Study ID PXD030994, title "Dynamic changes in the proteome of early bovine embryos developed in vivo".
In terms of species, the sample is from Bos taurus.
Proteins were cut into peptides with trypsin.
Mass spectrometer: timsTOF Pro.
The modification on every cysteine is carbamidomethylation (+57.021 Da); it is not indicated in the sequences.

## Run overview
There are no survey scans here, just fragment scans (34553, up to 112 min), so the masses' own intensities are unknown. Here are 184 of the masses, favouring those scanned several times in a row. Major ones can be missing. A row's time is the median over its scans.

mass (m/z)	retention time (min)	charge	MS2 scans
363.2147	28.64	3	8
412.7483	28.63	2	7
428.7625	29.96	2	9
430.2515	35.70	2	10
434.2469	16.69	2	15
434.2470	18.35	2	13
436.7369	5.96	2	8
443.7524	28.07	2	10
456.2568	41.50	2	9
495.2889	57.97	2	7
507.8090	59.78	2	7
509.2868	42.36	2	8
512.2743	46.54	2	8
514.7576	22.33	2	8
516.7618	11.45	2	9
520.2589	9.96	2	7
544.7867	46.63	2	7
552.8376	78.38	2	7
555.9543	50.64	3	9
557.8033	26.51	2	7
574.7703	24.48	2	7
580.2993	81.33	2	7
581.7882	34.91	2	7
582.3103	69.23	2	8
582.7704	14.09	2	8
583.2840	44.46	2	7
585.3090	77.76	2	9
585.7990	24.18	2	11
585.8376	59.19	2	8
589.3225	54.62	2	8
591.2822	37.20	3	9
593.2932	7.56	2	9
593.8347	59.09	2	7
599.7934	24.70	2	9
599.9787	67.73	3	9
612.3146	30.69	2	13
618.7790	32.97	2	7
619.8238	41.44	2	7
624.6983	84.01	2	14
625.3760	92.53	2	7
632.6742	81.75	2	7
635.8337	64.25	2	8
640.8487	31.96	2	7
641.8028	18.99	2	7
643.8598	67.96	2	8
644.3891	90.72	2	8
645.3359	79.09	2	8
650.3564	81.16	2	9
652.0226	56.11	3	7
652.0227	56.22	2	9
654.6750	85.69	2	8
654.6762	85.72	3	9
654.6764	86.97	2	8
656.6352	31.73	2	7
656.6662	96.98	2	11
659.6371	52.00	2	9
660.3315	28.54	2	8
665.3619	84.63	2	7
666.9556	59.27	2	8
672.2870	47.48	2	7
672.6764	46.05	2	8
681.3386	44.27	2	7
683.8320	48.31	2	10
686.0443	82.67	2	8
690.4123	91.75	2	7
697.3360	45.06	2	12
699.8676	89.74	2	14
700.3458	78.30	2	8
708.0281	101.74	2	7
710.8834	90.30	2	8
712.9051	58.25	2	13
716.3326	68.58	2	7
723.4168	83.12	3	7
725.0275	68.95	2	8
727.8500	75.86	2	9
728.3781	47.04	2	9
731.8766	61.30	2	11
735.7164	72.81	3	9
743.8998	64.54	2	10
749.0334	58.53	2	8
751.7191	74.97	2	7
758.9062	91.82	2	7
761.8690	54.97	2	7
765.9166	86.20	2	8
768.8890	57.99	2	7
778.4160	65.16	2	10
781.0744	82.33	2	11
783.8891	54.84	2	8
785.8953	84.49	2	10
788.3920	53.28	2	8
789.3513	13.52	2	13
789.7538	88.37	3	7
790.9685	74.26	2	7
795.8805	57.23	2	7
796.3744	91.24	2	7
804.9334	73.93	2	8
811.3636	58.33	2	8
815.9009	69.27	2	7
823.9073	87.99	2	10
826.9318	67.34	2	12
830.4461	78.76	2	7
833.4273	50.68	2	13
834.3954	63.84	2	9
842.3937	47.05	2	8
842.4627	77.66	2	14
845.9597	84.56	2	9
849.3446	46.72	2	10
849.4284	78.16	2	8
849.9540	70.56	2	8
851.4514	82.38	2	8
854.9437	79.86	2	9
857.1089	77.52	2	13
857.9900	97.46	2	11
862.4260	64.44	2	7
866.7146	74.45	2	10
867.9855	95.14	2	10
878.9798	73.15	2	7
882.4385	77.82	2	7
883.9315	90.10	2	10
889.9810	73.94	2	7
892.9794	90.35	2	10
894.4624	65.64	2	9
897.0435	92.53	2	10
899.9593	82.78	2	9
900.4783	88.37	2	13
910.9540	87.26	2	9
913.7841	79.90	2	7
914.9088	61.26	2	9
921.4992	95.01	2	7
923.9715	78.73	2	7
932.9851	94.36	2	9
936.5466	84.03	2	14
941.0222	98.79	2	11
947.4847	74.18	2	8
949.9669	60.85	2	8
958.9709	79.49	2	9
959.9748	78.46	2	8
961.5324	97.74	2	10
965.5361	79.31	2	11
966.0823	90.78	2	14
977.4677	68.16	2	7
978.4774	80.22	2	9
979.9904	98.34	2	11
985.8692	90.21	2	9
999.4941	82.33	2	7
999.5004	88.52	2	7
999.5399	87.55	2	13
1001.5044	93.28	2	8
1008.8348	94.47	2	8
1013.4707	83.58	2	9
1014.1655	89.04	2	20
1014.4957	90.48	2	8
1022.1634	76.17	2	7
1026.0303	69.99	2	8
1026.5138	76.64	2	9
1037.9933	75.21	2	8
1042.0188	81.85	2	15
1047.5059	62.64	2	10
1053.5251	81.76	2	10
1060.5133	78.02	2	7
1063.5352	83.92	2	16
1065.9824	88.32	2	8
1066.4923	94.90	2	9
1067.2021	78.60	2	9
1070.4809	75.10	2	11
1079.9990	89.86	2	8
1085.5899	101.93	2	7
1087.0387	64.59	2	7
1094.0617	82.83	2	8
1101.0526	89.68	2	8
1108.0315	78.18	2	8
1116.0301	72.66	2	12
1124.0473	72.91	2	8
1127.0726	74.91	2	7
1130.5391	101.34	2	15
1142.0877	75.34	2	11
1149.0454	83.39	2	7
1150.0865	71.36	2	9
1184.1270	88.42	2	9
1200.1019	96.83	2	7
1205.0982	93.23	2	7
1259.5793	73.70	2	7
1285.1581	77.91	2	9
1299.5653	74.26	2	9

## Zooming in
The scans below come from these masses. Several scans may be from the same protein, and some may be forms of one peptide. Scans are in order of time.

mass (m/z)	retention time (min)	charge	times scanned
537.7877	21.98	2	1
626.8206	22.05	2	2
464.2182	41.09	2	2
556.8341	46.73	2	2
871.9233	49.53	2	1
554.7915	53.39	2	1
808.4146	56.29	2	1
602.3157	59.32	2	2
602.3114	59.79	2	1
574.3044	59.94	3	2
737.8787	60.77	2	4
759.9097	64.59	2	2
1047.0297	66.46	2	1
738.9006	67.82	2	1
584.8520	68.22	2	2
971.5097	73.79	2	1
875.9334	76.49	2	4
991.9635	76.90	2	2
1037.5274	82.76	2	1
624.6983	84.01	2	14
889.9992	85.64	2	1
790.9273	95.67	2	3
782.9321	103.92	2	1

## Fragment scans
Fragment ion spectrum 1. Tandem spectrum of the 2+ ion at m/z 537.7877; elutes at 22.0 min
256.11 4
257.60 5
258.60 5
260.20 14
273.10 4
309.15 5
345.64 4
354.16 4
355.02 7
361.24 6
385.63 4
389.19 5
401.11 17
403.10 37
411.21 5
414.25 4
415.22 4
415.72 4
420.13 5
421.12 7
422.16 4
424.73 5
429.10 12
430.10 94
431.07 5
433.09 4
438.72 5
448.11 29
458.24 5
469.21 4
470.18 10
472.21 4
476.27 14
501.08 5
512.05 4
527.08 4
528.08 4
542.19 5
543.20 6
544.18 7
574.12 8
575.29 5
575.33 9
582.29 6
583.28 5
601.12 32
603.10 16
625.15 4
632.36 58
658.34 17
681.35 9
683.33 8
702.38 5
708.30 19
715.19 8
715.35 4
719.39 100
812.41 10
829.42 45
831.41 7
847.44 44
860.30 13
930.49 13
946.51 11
Peak annotations:
361.24 → y3+ +LTK
476.27 → y4+ +D
575.33 → y5+ +V
632.36 → y6+ +G
719.39 → y7+ +S
847.44 → y8+ +Q
946.51 → y9+ +V
829.42 → y8-H2O+
415.22 → y8-H2O++
582.29 → b7-NH3+
415.72 → y8-H2O++ M+1
Sequence: GAVQSGVDLTK (confidence 99%)
Protein: Perilipin (PLIN3, Q3SX32)

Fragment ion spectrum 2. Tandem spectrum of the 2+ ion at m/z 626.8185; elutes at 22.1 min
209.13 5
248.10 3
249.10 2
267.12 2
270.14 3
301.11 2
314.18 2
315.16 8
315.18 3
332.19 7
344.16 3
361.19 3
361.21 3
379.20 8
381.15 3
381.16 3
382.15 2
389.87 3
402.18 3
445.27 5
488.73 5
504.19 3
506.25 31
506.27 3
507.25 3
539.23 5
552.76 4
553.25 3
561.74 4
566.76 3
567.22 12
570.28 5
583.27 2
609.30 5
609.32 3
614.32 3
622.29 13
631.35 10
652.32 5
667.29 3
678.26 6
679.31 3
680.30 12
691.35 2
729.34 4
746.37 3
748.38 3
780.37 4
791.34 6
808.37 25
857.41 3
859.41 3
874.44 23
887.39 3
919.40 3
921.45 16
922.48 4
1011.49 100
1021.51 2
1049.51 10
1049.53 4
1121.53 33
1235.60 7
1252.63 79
Peak annotations:
332.19 → y3+ +QGK
445.27 → y4+ +L
631.35 → y5+ +W
874.44 → y7+ +QD
1011.49 → y8+ +H
506.25 → y8++
570.28 → y9++ +Q
379.20 → b3+ +IQH
622.29 → b5+ +QD
808.37 → b6+ +W
921.45 → b7+ +L
1049.51 → b8+ +Q
314.18 → y3-H2O+
315.16 → y3-NH3+
614.32 → y5-NH3+
857.41 → y7-NH3+
1121.53 → y9-H2O+
361.19 → b3-H2O+
791.34 → b6-NH3+
780.37 → a6+
1021.51 → a8+
1252.63 → p+
Sequence: IQHQDWLQGK (confidence 99%)
Protein: Ig-like domain-containing protein (A0A3Q1LPG0)

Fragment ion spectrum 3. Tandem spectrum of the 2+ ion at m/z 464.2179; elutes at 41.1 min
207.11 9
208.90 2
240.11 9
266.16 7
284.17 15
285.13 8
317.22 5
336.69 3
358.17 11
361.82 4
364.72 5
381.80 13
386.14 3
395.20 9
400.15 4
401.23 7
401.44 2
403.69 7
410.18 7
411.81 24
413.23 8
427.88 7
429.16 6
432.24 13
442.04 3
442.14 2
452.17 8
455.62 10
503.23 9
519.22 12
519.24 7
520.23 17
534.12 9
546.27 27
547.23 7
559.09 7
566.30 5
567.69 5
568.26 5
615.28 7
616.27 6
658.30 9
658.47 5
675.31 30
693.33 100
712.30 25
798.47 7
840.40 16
Peak annotations:
284.17 → y2+ +HK
546.27 → y4+ +DF
693.33 → y5+ +F
840.40 → y6+ +F
413.23 → y3-H2O+
675.31 → y5-H2O+
547.23 → internal FDFH
Sequence: SFFDFHK (confidence 95%)
Protein: Carboxypeptidase (SCPEP1, Q2NKZ9)

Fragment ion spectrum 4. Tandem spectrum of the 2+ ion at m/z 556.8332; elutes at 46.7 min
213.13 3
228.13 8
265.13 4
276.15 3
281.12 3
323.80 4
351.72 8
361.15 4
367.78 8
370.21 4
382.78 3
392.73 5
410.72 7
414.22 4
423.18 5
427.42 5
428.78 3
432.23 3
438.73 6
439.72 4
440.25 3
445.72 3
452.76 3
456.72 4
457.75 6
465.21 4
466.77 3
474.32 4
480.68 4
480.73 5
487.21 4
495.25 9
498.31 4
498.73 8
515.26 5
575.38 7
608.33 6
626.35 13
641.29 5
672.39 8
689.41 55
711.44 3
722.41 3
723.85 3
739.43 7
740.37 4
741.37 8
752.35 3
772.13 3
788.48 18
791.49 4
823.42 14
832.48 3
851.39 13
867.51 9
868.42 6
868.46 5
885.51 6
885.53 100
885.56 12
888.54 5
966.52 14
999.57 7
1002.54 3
Peak annotations:
474.32 → y4+
575.38 → y5+ +T
689.41 → y6+ +N
788.48 → y7+ +V
885.53 → y8+ +P
999.57 → y9+ +N
228.13 → b2+ +LN
672.39 → y6-NH3+
867.51 → y8-H2O+
626.35 → internal PVNTTL
Sequence: LNPVNTTLLK (confidence 99%)
Protein: Protein NDRG3 (NDRG3, A7MB28)

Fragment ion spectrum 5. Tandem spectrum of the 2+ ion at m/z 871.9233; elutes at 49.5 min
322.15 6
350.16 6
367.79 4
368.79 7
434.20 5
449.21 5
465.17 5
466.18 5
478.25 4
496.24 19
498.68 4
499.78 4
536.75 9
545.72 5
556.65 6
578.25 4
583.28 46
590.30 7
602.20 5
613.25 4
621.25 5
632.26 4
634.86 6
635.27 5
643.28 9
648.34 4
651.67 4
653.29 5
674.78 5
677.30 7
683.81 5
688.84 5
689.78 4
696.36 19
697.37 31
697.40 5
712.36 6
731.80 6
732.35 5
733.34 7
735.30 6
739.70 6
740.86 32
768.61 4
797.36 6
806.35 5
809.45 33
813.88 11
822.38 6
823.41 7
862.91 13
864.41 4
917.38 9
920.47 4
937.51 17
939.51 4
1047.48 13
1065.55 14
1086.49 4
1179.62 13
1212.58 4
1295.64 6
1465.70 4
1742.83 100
Peak annotations:
496.24 → y4+
583.28 → y5+ +S
696.36 → y6+ +I
809.45 → y7+ +I
937.51 → y8+ +Q
1065.55 → y10+ +GA
1179.62 → y11+ +N
590.30 → y11++
740.86 → y13++ +WD
822.38 → y14++ +Y
449.21 → b3+ +VYW
735.30 → b6+ +DNG
806.35 → b7+ +A
1047.48 → b9+ +QI
478.25 → y4-H2O+
920.47 → y8-NH3+
813.88 → y14-NH3++
917.38 → b8-NH3+
732.35 → b13-H2O++
862.91 → p-H2O++
1742.83 → p+
322.15 → internal SPH
Sequence: VYWDNGAQIISPHDK (confidence 99%)
Protein: PGM2 protein (PGM2, A6QQ11)

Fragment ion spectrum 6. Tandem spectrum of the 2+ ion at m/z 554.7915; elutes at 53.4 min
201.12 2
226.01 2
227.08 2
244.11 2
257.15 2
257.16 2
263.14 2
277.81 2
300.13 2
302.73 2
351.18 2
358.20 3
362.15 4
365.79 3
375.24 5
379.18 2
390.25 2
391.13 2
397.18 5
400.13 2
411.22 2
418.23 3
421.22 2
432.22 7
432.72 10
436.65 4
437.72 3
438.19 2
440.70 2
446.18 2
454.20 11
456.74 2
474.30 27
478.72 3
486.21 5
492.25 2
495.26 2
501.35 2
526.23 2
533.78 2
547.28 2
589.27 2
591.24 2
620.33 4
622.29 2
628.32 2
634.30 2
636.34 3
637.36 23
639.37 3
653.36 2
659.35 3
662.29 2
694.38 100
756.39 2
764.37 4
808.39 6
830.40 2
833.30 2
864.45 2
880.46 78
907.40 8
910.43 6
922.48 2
Peak annotations:
474.30 → y4+
637.36 → y5+ +Y
694.38 → y6+ +G
880.46 → y7+ +W
358.20 → y3-NH3+
620.33 → y5-NH3+
432.22 → y7-NH3++
397.18 → b3-H2O+
454.20 → b4-H2O+
201.12 → a2+
Sequence: EVWGYVTVR (confidence 99%)
Protein: Carboxypeptidase (SCPEP1, Q2NKZ9)

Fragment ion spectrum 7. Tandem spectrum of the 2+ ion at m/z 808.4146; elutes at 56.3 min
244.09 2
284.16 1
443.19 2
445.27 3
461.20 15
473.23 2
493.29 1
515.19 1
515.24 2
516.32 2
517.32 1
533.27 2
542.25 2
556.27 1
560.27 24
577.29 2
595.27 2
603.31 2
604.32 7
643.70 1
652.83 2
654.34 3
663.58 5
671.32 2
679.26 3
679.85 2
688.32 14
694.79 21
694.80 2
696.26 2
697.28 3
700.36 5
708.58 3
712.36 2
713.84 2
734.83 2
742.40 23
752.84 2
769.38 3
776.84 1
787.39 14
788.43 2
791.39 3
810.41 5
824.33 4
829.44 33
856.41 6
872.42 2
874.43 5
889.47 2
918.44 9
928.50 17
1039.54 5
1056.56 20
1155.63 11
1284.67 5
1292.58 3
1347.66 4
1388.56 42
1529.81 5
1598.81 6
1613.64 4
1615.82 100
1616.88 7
Peak annotations:
445.27 → y4+
742.40 → y7+ +PEA
829.44 → y8+ +S
928.50 → y9+ +V
1056.56 → y10+ +Q
1155.63 → y11+ +V
1284.67 → y12+ +E
461.20 → b4+
560.27 → b5+ +V
688.32 → b6+ +Q
787.39 → b7+ +V
874.43 → b8+ +S
1039.54 → y10-NH3+
443.19 → b4-H2O+
542.25 → b5-H2O+
769.38 → b7-H2O+
856.41 → b8-H2O+
1615.82 → p+
284.16 → internal VSP
473.23 → internal PFEV
700.36 → internal PFEVQV
Sequence: SPFEVQVSPEAGIQK (confidence 99%)
Protein: Filamin C (FLNC, A0A3Q1M304)

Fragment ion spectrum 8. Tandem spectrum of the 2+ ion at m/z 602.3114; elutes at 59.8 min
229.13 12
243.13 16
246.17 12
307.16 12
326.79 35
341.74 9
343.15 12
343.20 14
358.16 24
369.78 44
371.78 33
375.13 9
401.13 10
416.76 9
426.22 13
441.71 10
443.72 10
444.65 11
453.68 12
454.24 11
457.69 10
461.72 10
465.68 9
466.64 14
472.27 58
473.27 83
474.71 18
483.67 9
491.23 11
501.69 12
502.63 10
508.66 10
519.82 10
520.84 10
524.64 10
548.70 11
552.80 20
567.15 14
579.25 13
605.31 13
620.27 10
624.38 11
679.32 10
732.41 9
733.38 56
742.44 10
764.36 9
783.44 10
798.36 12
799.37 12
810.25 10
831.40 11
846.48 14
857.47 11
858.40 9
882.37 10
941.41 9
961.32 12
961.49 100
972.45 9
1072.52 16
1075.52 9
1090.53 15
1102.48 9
Peak annotations:
246.17 → y2+ +VK
472.27 → y4+ +PE
733.38 → y6+ +NF
846.48 → y7+ +L
961.49 → y8+ +D
1090.53 → y9+ +E
243.13 → b2+ +LE
358.16 → b3+ +D
1072.52 → y9-H2O+
941.41 → b8-NH3+
Sequence: LEDLNFPEVK (confidence 99%)
Protein: Nucleolar complex protein 2 homolog (NOC2L, Q3SYU1)

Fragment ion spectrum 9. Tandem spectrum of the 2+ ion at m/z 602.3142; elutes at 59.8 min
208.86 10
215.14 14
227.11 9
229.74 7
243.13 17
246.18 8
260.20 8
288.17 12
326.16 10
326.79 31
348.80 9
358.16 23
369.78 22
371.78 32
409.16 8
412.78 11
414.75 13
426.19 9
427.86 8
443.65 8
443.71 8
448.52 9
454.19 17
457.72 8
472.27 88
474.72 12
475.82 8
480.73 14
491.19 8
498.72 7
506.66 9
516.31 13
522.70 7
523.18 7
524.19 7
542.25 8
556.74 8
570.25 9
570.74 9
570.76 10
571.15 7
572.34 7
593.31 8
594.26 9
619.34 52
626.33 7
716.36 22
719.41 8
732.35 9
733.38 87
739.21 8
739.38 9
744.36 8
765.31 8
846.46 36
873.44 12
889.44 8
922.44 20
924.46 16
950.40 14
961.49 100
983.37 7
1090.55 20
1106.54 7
Same precursor as scan 8 and at about the same time. The peaks in common include that scan's b2+, b3+, y2+, y4+, y6+, y7+, y8+ and y9+.
Peak annotations:
246.18 → y2+ +VK
472.27 → y4+ +PE
619.34 → y5+ +F
733.38 → y6+ +N
846.46 → y7+ +L
961.49 → y8+ +D
1090.55 → y9+ +E
243.13 → b2+ +LE
358.16 → b3+ +D
732.35 → b6+ +LNF
716.36 → y6-NH3+
215.14 → a2+
593.31 → p-H2O++
Sequence: LEDLNFPEVK (confidence 99%)
Protein: Nucleolar complex protein 2 homolog (NOC2L, Q3SYU1)

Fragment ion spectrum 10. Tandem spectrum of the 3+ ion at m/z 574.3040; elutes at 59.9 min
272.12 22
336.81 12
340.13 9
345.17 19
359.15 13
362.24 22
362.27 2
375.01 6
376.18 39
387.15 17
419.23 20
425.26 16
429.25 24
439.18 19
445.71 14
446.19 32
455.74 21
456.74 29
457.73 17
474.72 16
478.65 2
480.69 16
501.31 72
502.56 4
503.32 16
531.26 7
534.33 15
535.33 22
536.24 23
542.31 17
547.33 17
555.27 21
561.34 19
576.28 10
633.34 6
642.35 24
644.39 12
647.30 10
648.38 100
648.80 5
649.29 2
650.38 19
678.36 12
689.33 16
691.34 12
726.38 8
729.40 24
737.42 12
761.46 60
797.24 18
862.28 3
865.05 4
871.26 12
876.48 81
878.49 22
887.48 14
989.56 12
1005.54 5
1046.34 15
Peak annotations: no ion series assigned
Sequence: none found

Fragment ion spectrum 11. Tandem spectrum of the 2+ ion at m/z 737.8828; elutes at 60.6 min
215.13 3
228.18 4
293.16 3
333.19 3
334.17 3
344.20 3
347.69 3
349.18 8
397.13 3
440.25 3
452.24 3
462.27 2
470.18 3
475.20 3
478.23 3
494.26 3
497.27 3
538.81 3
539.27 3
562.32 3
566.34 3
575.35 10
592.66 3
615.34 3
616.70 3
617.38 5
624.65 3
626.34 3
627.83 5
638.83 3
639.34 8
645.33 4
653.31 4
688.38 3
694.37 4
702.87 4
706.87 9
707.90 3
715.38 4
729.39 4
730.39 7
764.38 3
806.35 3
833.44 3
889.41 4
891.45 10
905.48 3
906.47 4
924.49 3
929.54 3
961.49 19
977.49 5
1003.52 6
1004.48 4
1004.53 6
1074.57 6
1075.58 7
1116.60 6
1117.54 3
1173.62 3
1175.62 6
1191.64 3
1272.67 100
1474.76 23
Peak annotations:
349.18 → y3+ +SSR
462.27 → y4+ +L
575.35 → y5+ +L
833.44 → y7+ +EE
961.49 → y9+ +GA
1074.57 → y10+ +L
1175.62 → y11+ +T
1272.67 → y12+ +P
627.83 → y12-H2O++
729.39 → p-NH3++
1474.76 → p+
440.25 → internal PTLGA
Sequence: TTPTLGAEELLSSR (confidence 99%)
Protein: KLF transcription factor 4 (KLF4, A0A3S5ZPR3)

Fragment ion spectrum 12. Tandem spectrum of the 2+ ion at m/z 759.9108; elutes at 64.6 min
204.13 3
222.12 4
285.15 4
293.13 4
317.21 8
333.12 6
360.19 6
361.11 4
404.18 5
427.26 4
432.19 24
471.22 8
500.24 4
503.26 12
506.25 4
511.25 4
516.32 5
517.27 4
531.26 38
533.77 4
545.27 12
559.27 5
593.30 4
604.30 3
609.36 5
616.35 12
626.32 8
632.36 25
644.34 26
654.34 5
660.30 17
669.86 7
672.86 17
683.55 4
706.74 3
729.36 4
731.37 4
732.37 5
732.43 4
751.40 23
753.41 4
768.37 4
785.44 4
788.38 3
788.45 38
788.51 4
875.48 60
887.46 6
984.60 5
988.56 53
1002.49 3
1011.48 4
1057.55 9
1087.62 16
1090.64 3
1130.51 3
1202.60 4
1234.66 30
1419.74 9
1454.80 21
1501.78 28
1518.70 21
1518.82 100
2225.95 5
Peak annotations:
204.13 → y2+ +GK
317.21 → y3+ +L
632.36 → y6+ +DTV
788.45 → y8+ +GV
875.48 → y9+ +S
988.56 → y10+ +L
1087.62 → y11+ +V
1234.66 → y12+ +M[+15.9949]
1419.74 → y14+ +GQ
285.15 → b3+ +VGQ
432.19 → b4+ +M[+15.9949]
531.26 → b5+ +V
644.34 → b6+ +L
731.37 → b7+ +S
887.46 → b9+ +GV
1002.49 → b10+ +D
1202.60 → b12+ +TV
672.86 → y13-H2O++
626.32 → b6-H2O+
503.26 → a5+
616.35 → a6+
751.40 → p-NH3++
1518.82 → p+
333.12 → internal GQM[+15.9949]
360.19 → internal M[+15.9949]VL
Sequence: VGQM[+15.9949]VLSGVDTVLGK (confidence 99%)
Protein: Perilipin (PLIN3, Q3SX32)

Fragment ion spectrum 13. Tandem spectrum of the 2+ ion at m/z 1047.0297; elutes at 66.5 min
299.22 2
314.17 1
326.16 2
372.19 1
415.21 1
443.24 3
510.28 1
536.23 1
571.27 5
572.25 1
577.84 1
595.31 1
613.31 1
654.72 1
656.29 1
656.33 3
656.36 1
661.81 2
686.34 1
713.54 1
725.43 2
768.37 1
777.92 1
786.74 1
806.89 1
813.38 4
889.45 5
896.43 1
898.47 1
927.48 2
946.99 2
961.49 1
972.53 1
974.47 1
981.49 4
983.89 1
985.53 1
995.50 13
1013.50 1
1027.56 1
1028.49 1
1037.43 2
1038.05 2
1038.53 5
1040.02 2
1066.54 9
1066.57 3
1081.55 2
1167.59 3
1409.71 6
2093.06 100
Peak annotations:
656.33 → y6+
898.47 → y8+ +EL
995.50 → y9+ +P
1066.54 → y10+ +A
1167.59 → y11+ +T
1409.71 → y13+ +EL
946.99 → y17++
314.17 → b3+ +EAL
571.27 → b5+ +QE
813.38 → b7+ +LE
1038.53 → p-NH3++
2093.06 → p+
Sequence: EALQELELTAPELHAEATK (confidence 99%)
Protein: Large ribosomal subunit protein mL40 (MRPL40, A0AAA9SEM5)

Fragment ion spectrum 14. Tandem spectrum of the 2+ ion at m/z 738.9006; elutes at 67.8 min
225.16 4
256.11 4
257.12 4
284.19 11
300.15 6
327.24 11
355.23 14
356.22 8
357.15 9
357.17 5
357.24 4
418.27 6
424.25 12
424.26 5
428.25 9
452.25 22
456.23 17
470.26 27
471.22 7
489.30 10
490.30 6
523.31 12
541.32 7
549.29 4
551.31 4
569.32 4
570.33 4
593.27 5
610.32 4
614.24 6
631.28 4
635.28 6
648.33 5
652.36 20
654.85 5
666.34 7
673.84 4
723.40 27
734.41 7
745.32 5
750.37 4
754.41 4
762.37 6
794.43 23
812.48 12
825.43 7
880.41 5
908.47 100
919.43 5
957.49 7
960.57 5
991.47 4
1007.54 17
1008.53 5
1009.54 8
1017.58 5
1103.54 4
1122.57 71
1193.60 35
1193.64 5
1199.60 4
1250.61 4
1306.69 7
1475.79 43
Peak annotations:
418.27 → y4+
489.30 → y5+ +A
652.36 → y6+ +Y
723.40 → y7+ +A
794.43 → y8+ +A
908.47 → y9+ +N
1007.54 → y10+ +V
1122.57 → y11+ +D
1193.60 → y12+ +A
1306.69 → y13+ +L
284.19 → b3+ +LGL
355.23 → b4+ +A
470.26 → b5+ +D
569.32 → b6+ +V
754.41 → b8+ +NA
825.43 → b9+ +A
673.84 → y14-NH3++
452.25 → b5-H2O+
551.31 → b6-H2O+
666.34 → b7-NH3+
1199.60 → b13-H2O+
327.24 → a4+
541.32 → a6+
257.12 → internal NAA
300.15 → internal LAD
357.17 → internal GLAD
Sequence: LGLADVNAAYAGTLK (confidence 99%)
Protein: Cysteine protease ATG4B (ATG4B, Q6PZ03)

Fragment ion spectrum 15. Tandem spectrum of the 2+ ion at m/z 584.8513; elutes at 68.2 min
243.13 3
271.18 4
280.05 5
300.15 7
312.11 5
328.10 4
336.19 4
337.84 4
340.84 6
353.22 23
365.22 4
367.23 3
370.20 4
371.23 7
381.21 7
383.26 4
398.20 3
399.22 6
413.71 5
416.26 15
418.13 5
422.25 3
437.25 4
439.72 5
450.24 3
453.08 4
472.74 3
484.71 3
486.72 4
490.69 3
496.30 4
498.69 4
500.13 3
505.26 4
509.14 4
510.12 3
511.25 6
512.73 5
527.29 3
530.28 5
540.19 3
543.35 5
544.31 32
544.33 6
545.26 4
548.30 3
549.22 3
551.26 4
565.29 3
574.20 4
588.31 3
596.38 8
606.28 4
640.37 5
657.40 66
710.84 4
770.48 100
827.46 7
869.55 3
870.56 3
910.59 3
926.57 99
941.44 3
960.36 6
Peak annotations:
416.26 → y3+ +QLR
544.31 → y4+ +Q
657.40 → y5+ +L
770.48 → y6+ +L
869.55 → y7+ +V
926.57 → y8+ +G
243.13 → b2+ +EI
300.15 → b3+ +G
399.22 → b4+ +V
271.18 → y2-NH3+
527.29 → y4-NH3+
640.37 → y5-NH3+
381.21 → b4-H2O+
371.23 → a4+
370.20 → internal LQQ
383.26 → internal IGVL
870.56 → y7+ M+1
Sequence: EIGVLLQQLR (confidence 99%)
Protein: CCA tRNA nucleotidyltransferase 1, mitochondrial (TRNT1, A0A3Q1MPE4)

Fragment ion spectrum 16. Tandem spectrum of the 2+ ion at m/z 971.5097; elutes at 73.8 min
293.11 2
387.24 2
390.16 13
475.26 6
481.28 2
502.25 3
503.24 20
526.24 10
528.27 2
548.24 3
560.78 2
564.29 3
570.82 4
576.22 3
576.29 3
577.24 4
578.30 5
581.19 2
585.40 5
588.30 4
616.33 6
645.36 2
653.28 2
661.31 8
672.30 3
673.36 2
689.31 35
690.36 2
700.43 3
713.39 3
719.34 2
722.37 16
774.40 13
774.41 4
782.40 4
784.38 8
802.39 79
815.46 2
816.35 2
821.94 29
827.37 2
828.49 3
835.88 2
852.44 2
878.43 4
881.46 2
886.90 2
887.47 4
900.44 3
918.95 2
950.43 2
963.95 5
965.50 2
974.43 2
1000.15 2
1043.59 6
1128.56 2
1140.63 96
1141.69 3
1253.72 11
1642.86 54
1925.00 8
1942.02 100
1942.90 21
Peak annotations:
585.40 → y5+
700.43 → y6+ +D
828.49 → y7+ +Q
1043.59 → y9+ +SQ
1140.63 → y10+ +P
570.82 → y10++
1253.72 → y11+ +I
1642.86 → y14+ +PEY
821.94 → y14++
526.24 → b5+
689.31 → b6+ +Y
802.39 → b7+ +I
784.38 → b7-H2O+
661.31 → a6+
774.40 → a7+
1942.02 → p+
390.16 → internal PEY
503.24 → internal PEYI
Sequence: LGEPEYIPSQQDILLAR (confidence 99%)
Protein: G protein subunit alpha 13 (GNA13, G5E6P3)

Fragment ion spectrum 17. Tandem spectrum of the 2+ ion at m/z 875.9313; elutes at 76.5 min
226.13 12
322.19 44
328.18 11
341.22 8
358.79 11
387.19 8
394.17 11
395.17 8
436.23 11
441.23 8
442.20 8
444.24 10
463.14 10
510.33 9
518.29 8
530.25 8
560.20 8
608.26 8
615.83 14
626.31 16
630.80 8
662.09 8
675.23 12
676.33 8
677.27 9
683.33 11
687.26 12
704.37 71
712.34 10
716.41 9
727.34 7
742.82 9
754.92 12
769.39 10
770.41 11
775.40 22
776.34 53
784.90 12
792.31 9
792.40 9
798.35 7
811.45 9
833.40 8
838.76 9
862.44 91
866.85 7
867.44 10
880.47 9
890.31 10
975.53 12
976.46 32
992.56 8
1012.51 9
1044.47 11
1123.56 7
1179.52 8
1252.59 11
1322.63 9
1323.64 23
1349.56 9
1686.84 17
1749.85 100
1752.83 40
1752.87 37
Peak annotations:
322.19 → y2+ +FR
704.37 → y6+
775.40 → y7+ +A
862.44 → y8+ +S
975.53 → y9+ +I
626.31 → y11++ +EM[+15.9949]
1322.63 → y12+ +A
712.34 → y13++ +T
328.18 → b3+ +VDL
776.34 → b7+
976.46 → b9+ +IS
867.44 → p-NH3++
Sequence: VDLTAEM[+15.9949]ISAPLGDFR (confidence 99%)
Protein: CDC42 effector protein 4 (CDC42EP4, A0A3Q1LHS7)

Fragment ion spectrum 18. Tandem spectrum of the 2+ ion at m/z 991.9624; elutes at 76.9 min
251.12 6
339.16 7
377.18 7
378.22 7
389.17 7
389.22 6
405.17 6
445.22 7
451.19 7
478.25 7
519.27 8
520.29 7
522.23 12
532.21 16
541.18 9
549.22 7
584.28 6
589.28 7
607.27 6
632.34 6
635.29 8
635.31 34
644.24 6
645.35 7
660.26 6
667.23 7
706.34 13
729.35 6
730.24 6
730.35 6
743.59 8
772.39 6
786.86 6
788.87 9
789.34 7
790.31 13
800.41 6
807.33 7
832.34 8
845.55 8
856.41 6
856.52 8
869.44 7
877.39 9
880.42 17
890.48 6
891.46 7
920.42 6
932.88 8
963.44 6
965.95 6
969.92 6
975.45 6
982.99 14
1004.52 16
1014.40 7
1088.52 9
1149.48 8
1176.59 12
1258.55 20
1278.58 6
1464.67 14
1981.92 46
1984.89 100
Peak annotations:
451.19 → y3+ +M[+15.9949]ER
522.23 → y4+ +A
635.31 → y5+ +L
706.34 → y6+ +A
890.48 → y8+ +AL
1004.52 → y9+ +N
1176.59 → y11+ +TA
532.21 → b4+
660.26 → b5+ +Q
807.33 → b6+ +F
790.31 → b6-NH3+
377.18 → internal QFT
389.22 → internal LQF
Sequence: EECLQFTANALALAM[+15.9949]ER (confidence 99%)
Protein: Proteasome subunit beta type-6 (PSMB6, Q3MHN0)

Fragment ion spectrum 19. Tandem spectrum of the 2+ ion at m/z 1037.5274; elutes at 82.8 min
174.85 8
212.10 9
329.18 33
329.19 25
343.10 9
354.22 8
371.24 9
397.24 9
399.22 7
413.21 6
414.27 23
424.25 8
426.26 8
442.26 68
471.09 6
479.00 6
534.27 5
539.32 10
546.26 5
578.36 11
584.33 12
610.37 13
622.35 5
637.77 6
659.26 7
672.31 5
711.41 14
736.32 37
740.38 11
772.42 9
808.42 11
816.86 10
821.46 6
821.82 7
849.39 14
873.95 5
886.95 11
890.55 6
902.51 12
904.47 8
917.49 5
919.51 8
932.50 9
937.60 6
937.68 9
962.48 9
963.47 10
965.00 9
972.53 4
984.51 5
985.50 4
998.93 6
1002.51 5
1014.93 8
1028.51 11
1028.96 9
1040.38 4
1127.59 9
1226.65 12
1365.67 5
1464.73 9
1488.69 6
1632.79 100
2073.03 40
Peak annotations:
534.27 → y4+
736.32 → y6+ +DS
849.39 → y7+ +L
962.48 → y8+ +L
1464.73 → y12+
1632.79 → y14+ +PA
329.18 → b4+
442.26 → b5+ +L
539.32 → b6+ +P
610.37 → b7+ +A
711.41 → b8+ +T
984.51 → b10+ +CI
212.10 → b3-H2O+
424.25 → b5-H2O+
414.27 → a5+
1028.51 → p-H2O++
963.47 → y8+ M+1
Sequence: ASAVLPATCIQLLDSSNWK (confidence 99%)
Protein: Cytoskeleton-associated protein 5 (CKAP5, A0AAA9T894)

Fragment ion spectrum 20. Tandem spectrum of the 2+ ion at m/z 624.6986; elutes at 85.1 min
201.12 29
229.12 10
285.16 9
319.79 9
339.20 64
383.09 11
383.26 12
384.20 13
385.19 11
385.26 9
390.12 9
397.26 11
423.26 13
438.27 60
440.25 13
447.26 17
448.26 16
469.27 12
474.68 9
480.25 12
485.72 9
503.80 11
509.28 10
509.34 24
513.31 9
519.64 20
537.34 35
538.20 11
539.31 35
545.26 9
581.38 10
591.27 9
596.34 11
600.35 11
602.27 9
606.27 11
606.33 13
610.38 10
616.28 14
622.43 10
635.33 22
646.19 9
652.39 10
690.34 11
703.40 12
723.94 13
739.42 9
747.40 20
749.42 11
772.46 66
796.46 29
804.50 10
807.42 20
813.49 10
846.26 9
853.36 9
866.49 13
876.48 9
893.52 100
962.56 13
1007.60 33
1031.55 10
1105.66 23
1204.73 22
Peak annotations: no ion series assigned
Sequence: unidentified

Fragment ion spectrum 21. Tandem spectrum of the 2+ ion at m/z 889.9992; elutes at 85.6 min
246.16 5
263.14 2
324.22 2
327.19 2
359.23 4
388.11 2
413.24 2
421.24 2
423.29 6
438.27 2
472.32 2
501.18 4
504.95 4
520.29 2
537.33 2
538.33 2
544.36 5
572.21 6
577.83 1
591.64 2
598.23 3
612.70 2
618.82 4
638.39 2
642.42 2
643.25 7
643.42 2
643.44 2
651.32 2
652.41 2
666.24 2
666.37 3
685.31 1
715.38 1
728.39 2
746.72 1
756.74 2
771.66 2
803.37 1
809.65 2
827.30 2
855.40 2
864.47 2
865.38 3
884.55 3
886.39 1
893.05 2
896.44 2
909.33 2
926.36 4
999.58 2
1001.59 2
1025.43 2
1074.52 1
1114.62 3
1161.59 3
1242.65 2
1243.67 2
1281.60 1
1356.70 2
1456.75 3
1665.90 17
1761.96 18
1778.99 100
Peak annotations:
246.16 → y2+ +AR
359.23 → y3+ +I
472.32 → y4+ +I
642.42 → y6+ +VA
884.55 → y8+ +EL
999.58 → y9+ +D
1242.65 → y11+ +EN
1356.70 → y12+ +N
728.39 → y13++ +V
1665.90 → y15+ +PI
324.22 → b3+ +LPI
423.29 → b4+ +V
537.33 → b5+ +N
666.37 → b6+ +E
1778.99 → p+
Sequence: LPIVNENDELVAIIAR (confidence 99%)
Protein: Inosine-5'-monophosphate dehydrogenase 2 (IMPDH2, Q3SWY3)

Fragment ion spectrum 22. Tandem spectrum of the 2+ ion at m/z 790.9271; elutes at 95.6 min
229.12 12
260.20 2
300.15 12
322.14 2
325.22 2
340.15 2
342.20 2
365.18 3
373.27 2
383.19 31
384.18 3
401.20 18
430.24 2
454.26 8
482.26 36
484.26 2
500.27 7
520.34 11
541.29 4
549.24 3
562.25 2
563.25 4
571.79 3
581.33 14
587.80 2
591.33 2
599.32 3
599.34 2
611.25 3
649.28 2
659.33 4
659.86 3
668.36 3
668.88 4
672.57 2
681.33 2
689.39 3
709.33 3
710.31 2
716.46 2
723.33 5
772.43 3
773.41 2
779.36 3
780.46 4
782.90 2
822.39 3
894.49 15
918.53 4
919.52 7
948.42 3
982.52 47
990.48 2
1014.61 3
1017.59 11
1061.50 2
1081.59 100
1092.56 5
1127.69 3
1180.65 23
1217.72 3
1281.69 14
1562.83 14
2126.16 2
Peak annotations:
260.20 → y2+ +LK
373.27 → y3+ +L
520.34 → y4+ +F
780.46 → y6+ +M[+15.9949]I
982.52 → y8+ +SD
1081.59 → y9+ +V
541.29 → y9++
1180.65 → y10+ +V
1281.69 → y11+ +T
229.12 → b2+ +DL
300.15 → b3+ +A
401.20 → b4+ +T
500.27 → b5+ +V
599.34 → b6+ +V
948.42 → b9+ +SDM[+15.9949]
1061.50 → b10+ +I
716.46 → y6-CH4SO+
918.53 → y8-CH4SO+
1017.59 → y9-CH4SO+
383.19 → b4-H2O+
482.26 → b5-H2O+
581.33 → b6-H2O+
668.36 → b7-H2O+
Sequence: DLATVVSDM[+15.9949]IFLLK (confidence 99%)
Protein: Carboxypeptidase (SCPEP1, Q2NKZ9)

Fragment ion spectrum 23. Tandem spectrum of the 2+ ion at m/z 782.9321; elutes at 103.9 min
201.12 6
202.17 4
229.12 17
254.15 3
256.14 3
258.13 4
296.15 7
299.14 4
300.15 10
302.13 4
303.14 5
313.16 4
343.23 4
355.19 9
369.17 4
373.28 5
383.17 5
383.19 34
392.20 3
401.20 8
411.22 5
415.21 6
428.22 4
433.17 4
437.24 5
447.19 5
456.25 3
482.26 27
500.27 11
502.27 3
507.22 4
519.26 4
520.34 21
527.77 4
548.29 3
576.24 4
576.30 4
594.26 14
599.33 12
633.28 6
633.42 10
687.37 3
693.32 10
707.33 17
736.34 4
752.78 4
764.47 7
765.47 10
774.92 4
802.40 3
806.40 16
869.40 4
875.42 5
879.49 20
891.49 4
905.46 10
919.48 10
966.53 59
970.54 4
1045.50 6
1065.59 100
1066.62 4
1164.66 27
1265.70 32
Against scan 22, this peptide measures about 15.99 Da lighter. Shared peaks include that scan's b2+, b3+, b4+, b5+, b6+, y3+ and y4+. Shifted by that mass: scan 22's y6+ to 764.47, y8+ to 966.53, y9+ to 1065.59, y10+ to 1164.66, y11+ to 1265.70.
Peak annotations:
373.28 → y3+ +LLK
520.34 → y4+ +F
633.42 → y5+ +I
764.47 → y6+ +M
879.49 → y7+ +D
966.53 → y8+ +S
1065.59 → y9+ +V
1164.66 → y10+ +V
1265.70 → y11+ +T
229.12 → b2+ +DL
300.15 → b3+ +A
401.20 → b4+ +T
500.27 → b5+ +V
599.33 → b6+ +V
383.19 → b4-H2O+
482.26 → b5-H2O+
201.12 → a2+
302.13 → internal VSD
392.20 → internal MIF
447.19 → internal SDMI
507.22 → internal DMIF
Sequence: DLATVVSDMIFLLK (confidence 99%)
Protein: Carboxypeptidase (SCPEP1, Q2NKZ9)

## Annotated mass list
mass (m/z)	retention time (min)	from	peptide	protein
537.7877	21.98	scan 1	GAVQSGVDLTK	PLIN3
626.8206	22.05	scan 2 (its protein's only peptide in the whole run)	IQHQDWLQGK	Ig-like domain-containing protein (A0A3Q1LPG0) (rests on one peptide)
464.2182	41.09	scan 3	SFFDFHK	SCPEP1
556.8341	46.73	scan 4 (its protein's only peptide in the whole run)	LNPVNTTLLK	NDRG3 (rests on one peptide)
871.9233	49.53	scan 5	VYWDNGAQIISPHDK	PGM2
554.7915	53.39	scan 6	EVWGYVTVR	SCPEP1
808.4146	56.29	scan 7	SPFEVQVSPEAGIQK	FLNC
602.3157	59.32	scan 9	LEDLNFPEVK	NOC2L
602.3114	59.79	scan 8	LEDLNFPEVK	NOC2L
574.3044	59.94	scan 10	unknown	-
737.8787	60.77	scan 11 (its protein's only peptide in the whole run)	TTPTLGAEELLSSR	KLF4 (rests on one peptide)
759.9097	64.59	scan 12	VGQM[+15.9949]VLSGVDTVLGK	PLIN3
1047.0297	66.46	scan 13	EALQELELTAPELHAEATK	MRPL40
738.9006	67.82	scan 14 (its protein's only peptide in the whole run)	LGLADVNAAYAGTLK	ATG4B (rests on one peptide)
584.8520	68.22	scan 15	EIGVLLQQLR	TRNT1
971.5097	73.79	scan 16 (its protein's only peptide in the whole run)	LGEPEYIPSQQDILLAR	GNA13 (rests on one peptide)
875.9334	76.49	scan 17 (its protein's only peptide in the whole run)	VDLTAEM[+15.9949]ISAPLGDFR	CDC42EP4 (rests on one peptide)
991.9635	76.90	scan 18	EECLQFTANALALAM[+15.9949]ER	PSMB6
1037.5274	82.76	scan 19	ASAVLPATCIQLLDSSNWK	CKAP5
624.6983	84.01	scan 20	unknown	-
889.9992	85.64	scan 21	LPIVNENDELVAIIAR	IMPDH2
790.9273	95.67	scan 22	DLATVVSDM[+15.9949]IFLLK	SCPEP1
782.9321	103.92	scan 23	DLATVVSDMIFLLK	SCPEP1

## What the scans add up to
- Scans 1 and 12: 2 peptides of Perilipin (PLIN3, Q3SX32). These scans cover residues 160-170 and 185-199 of its 438 residues.
- Scans 3, 6, 22 and 23: 3 peptides of Carboxypeptidase (SCPEP1, Q2NKZ9). These scans cover residues 34-42 and 130-150 of its 448 residues.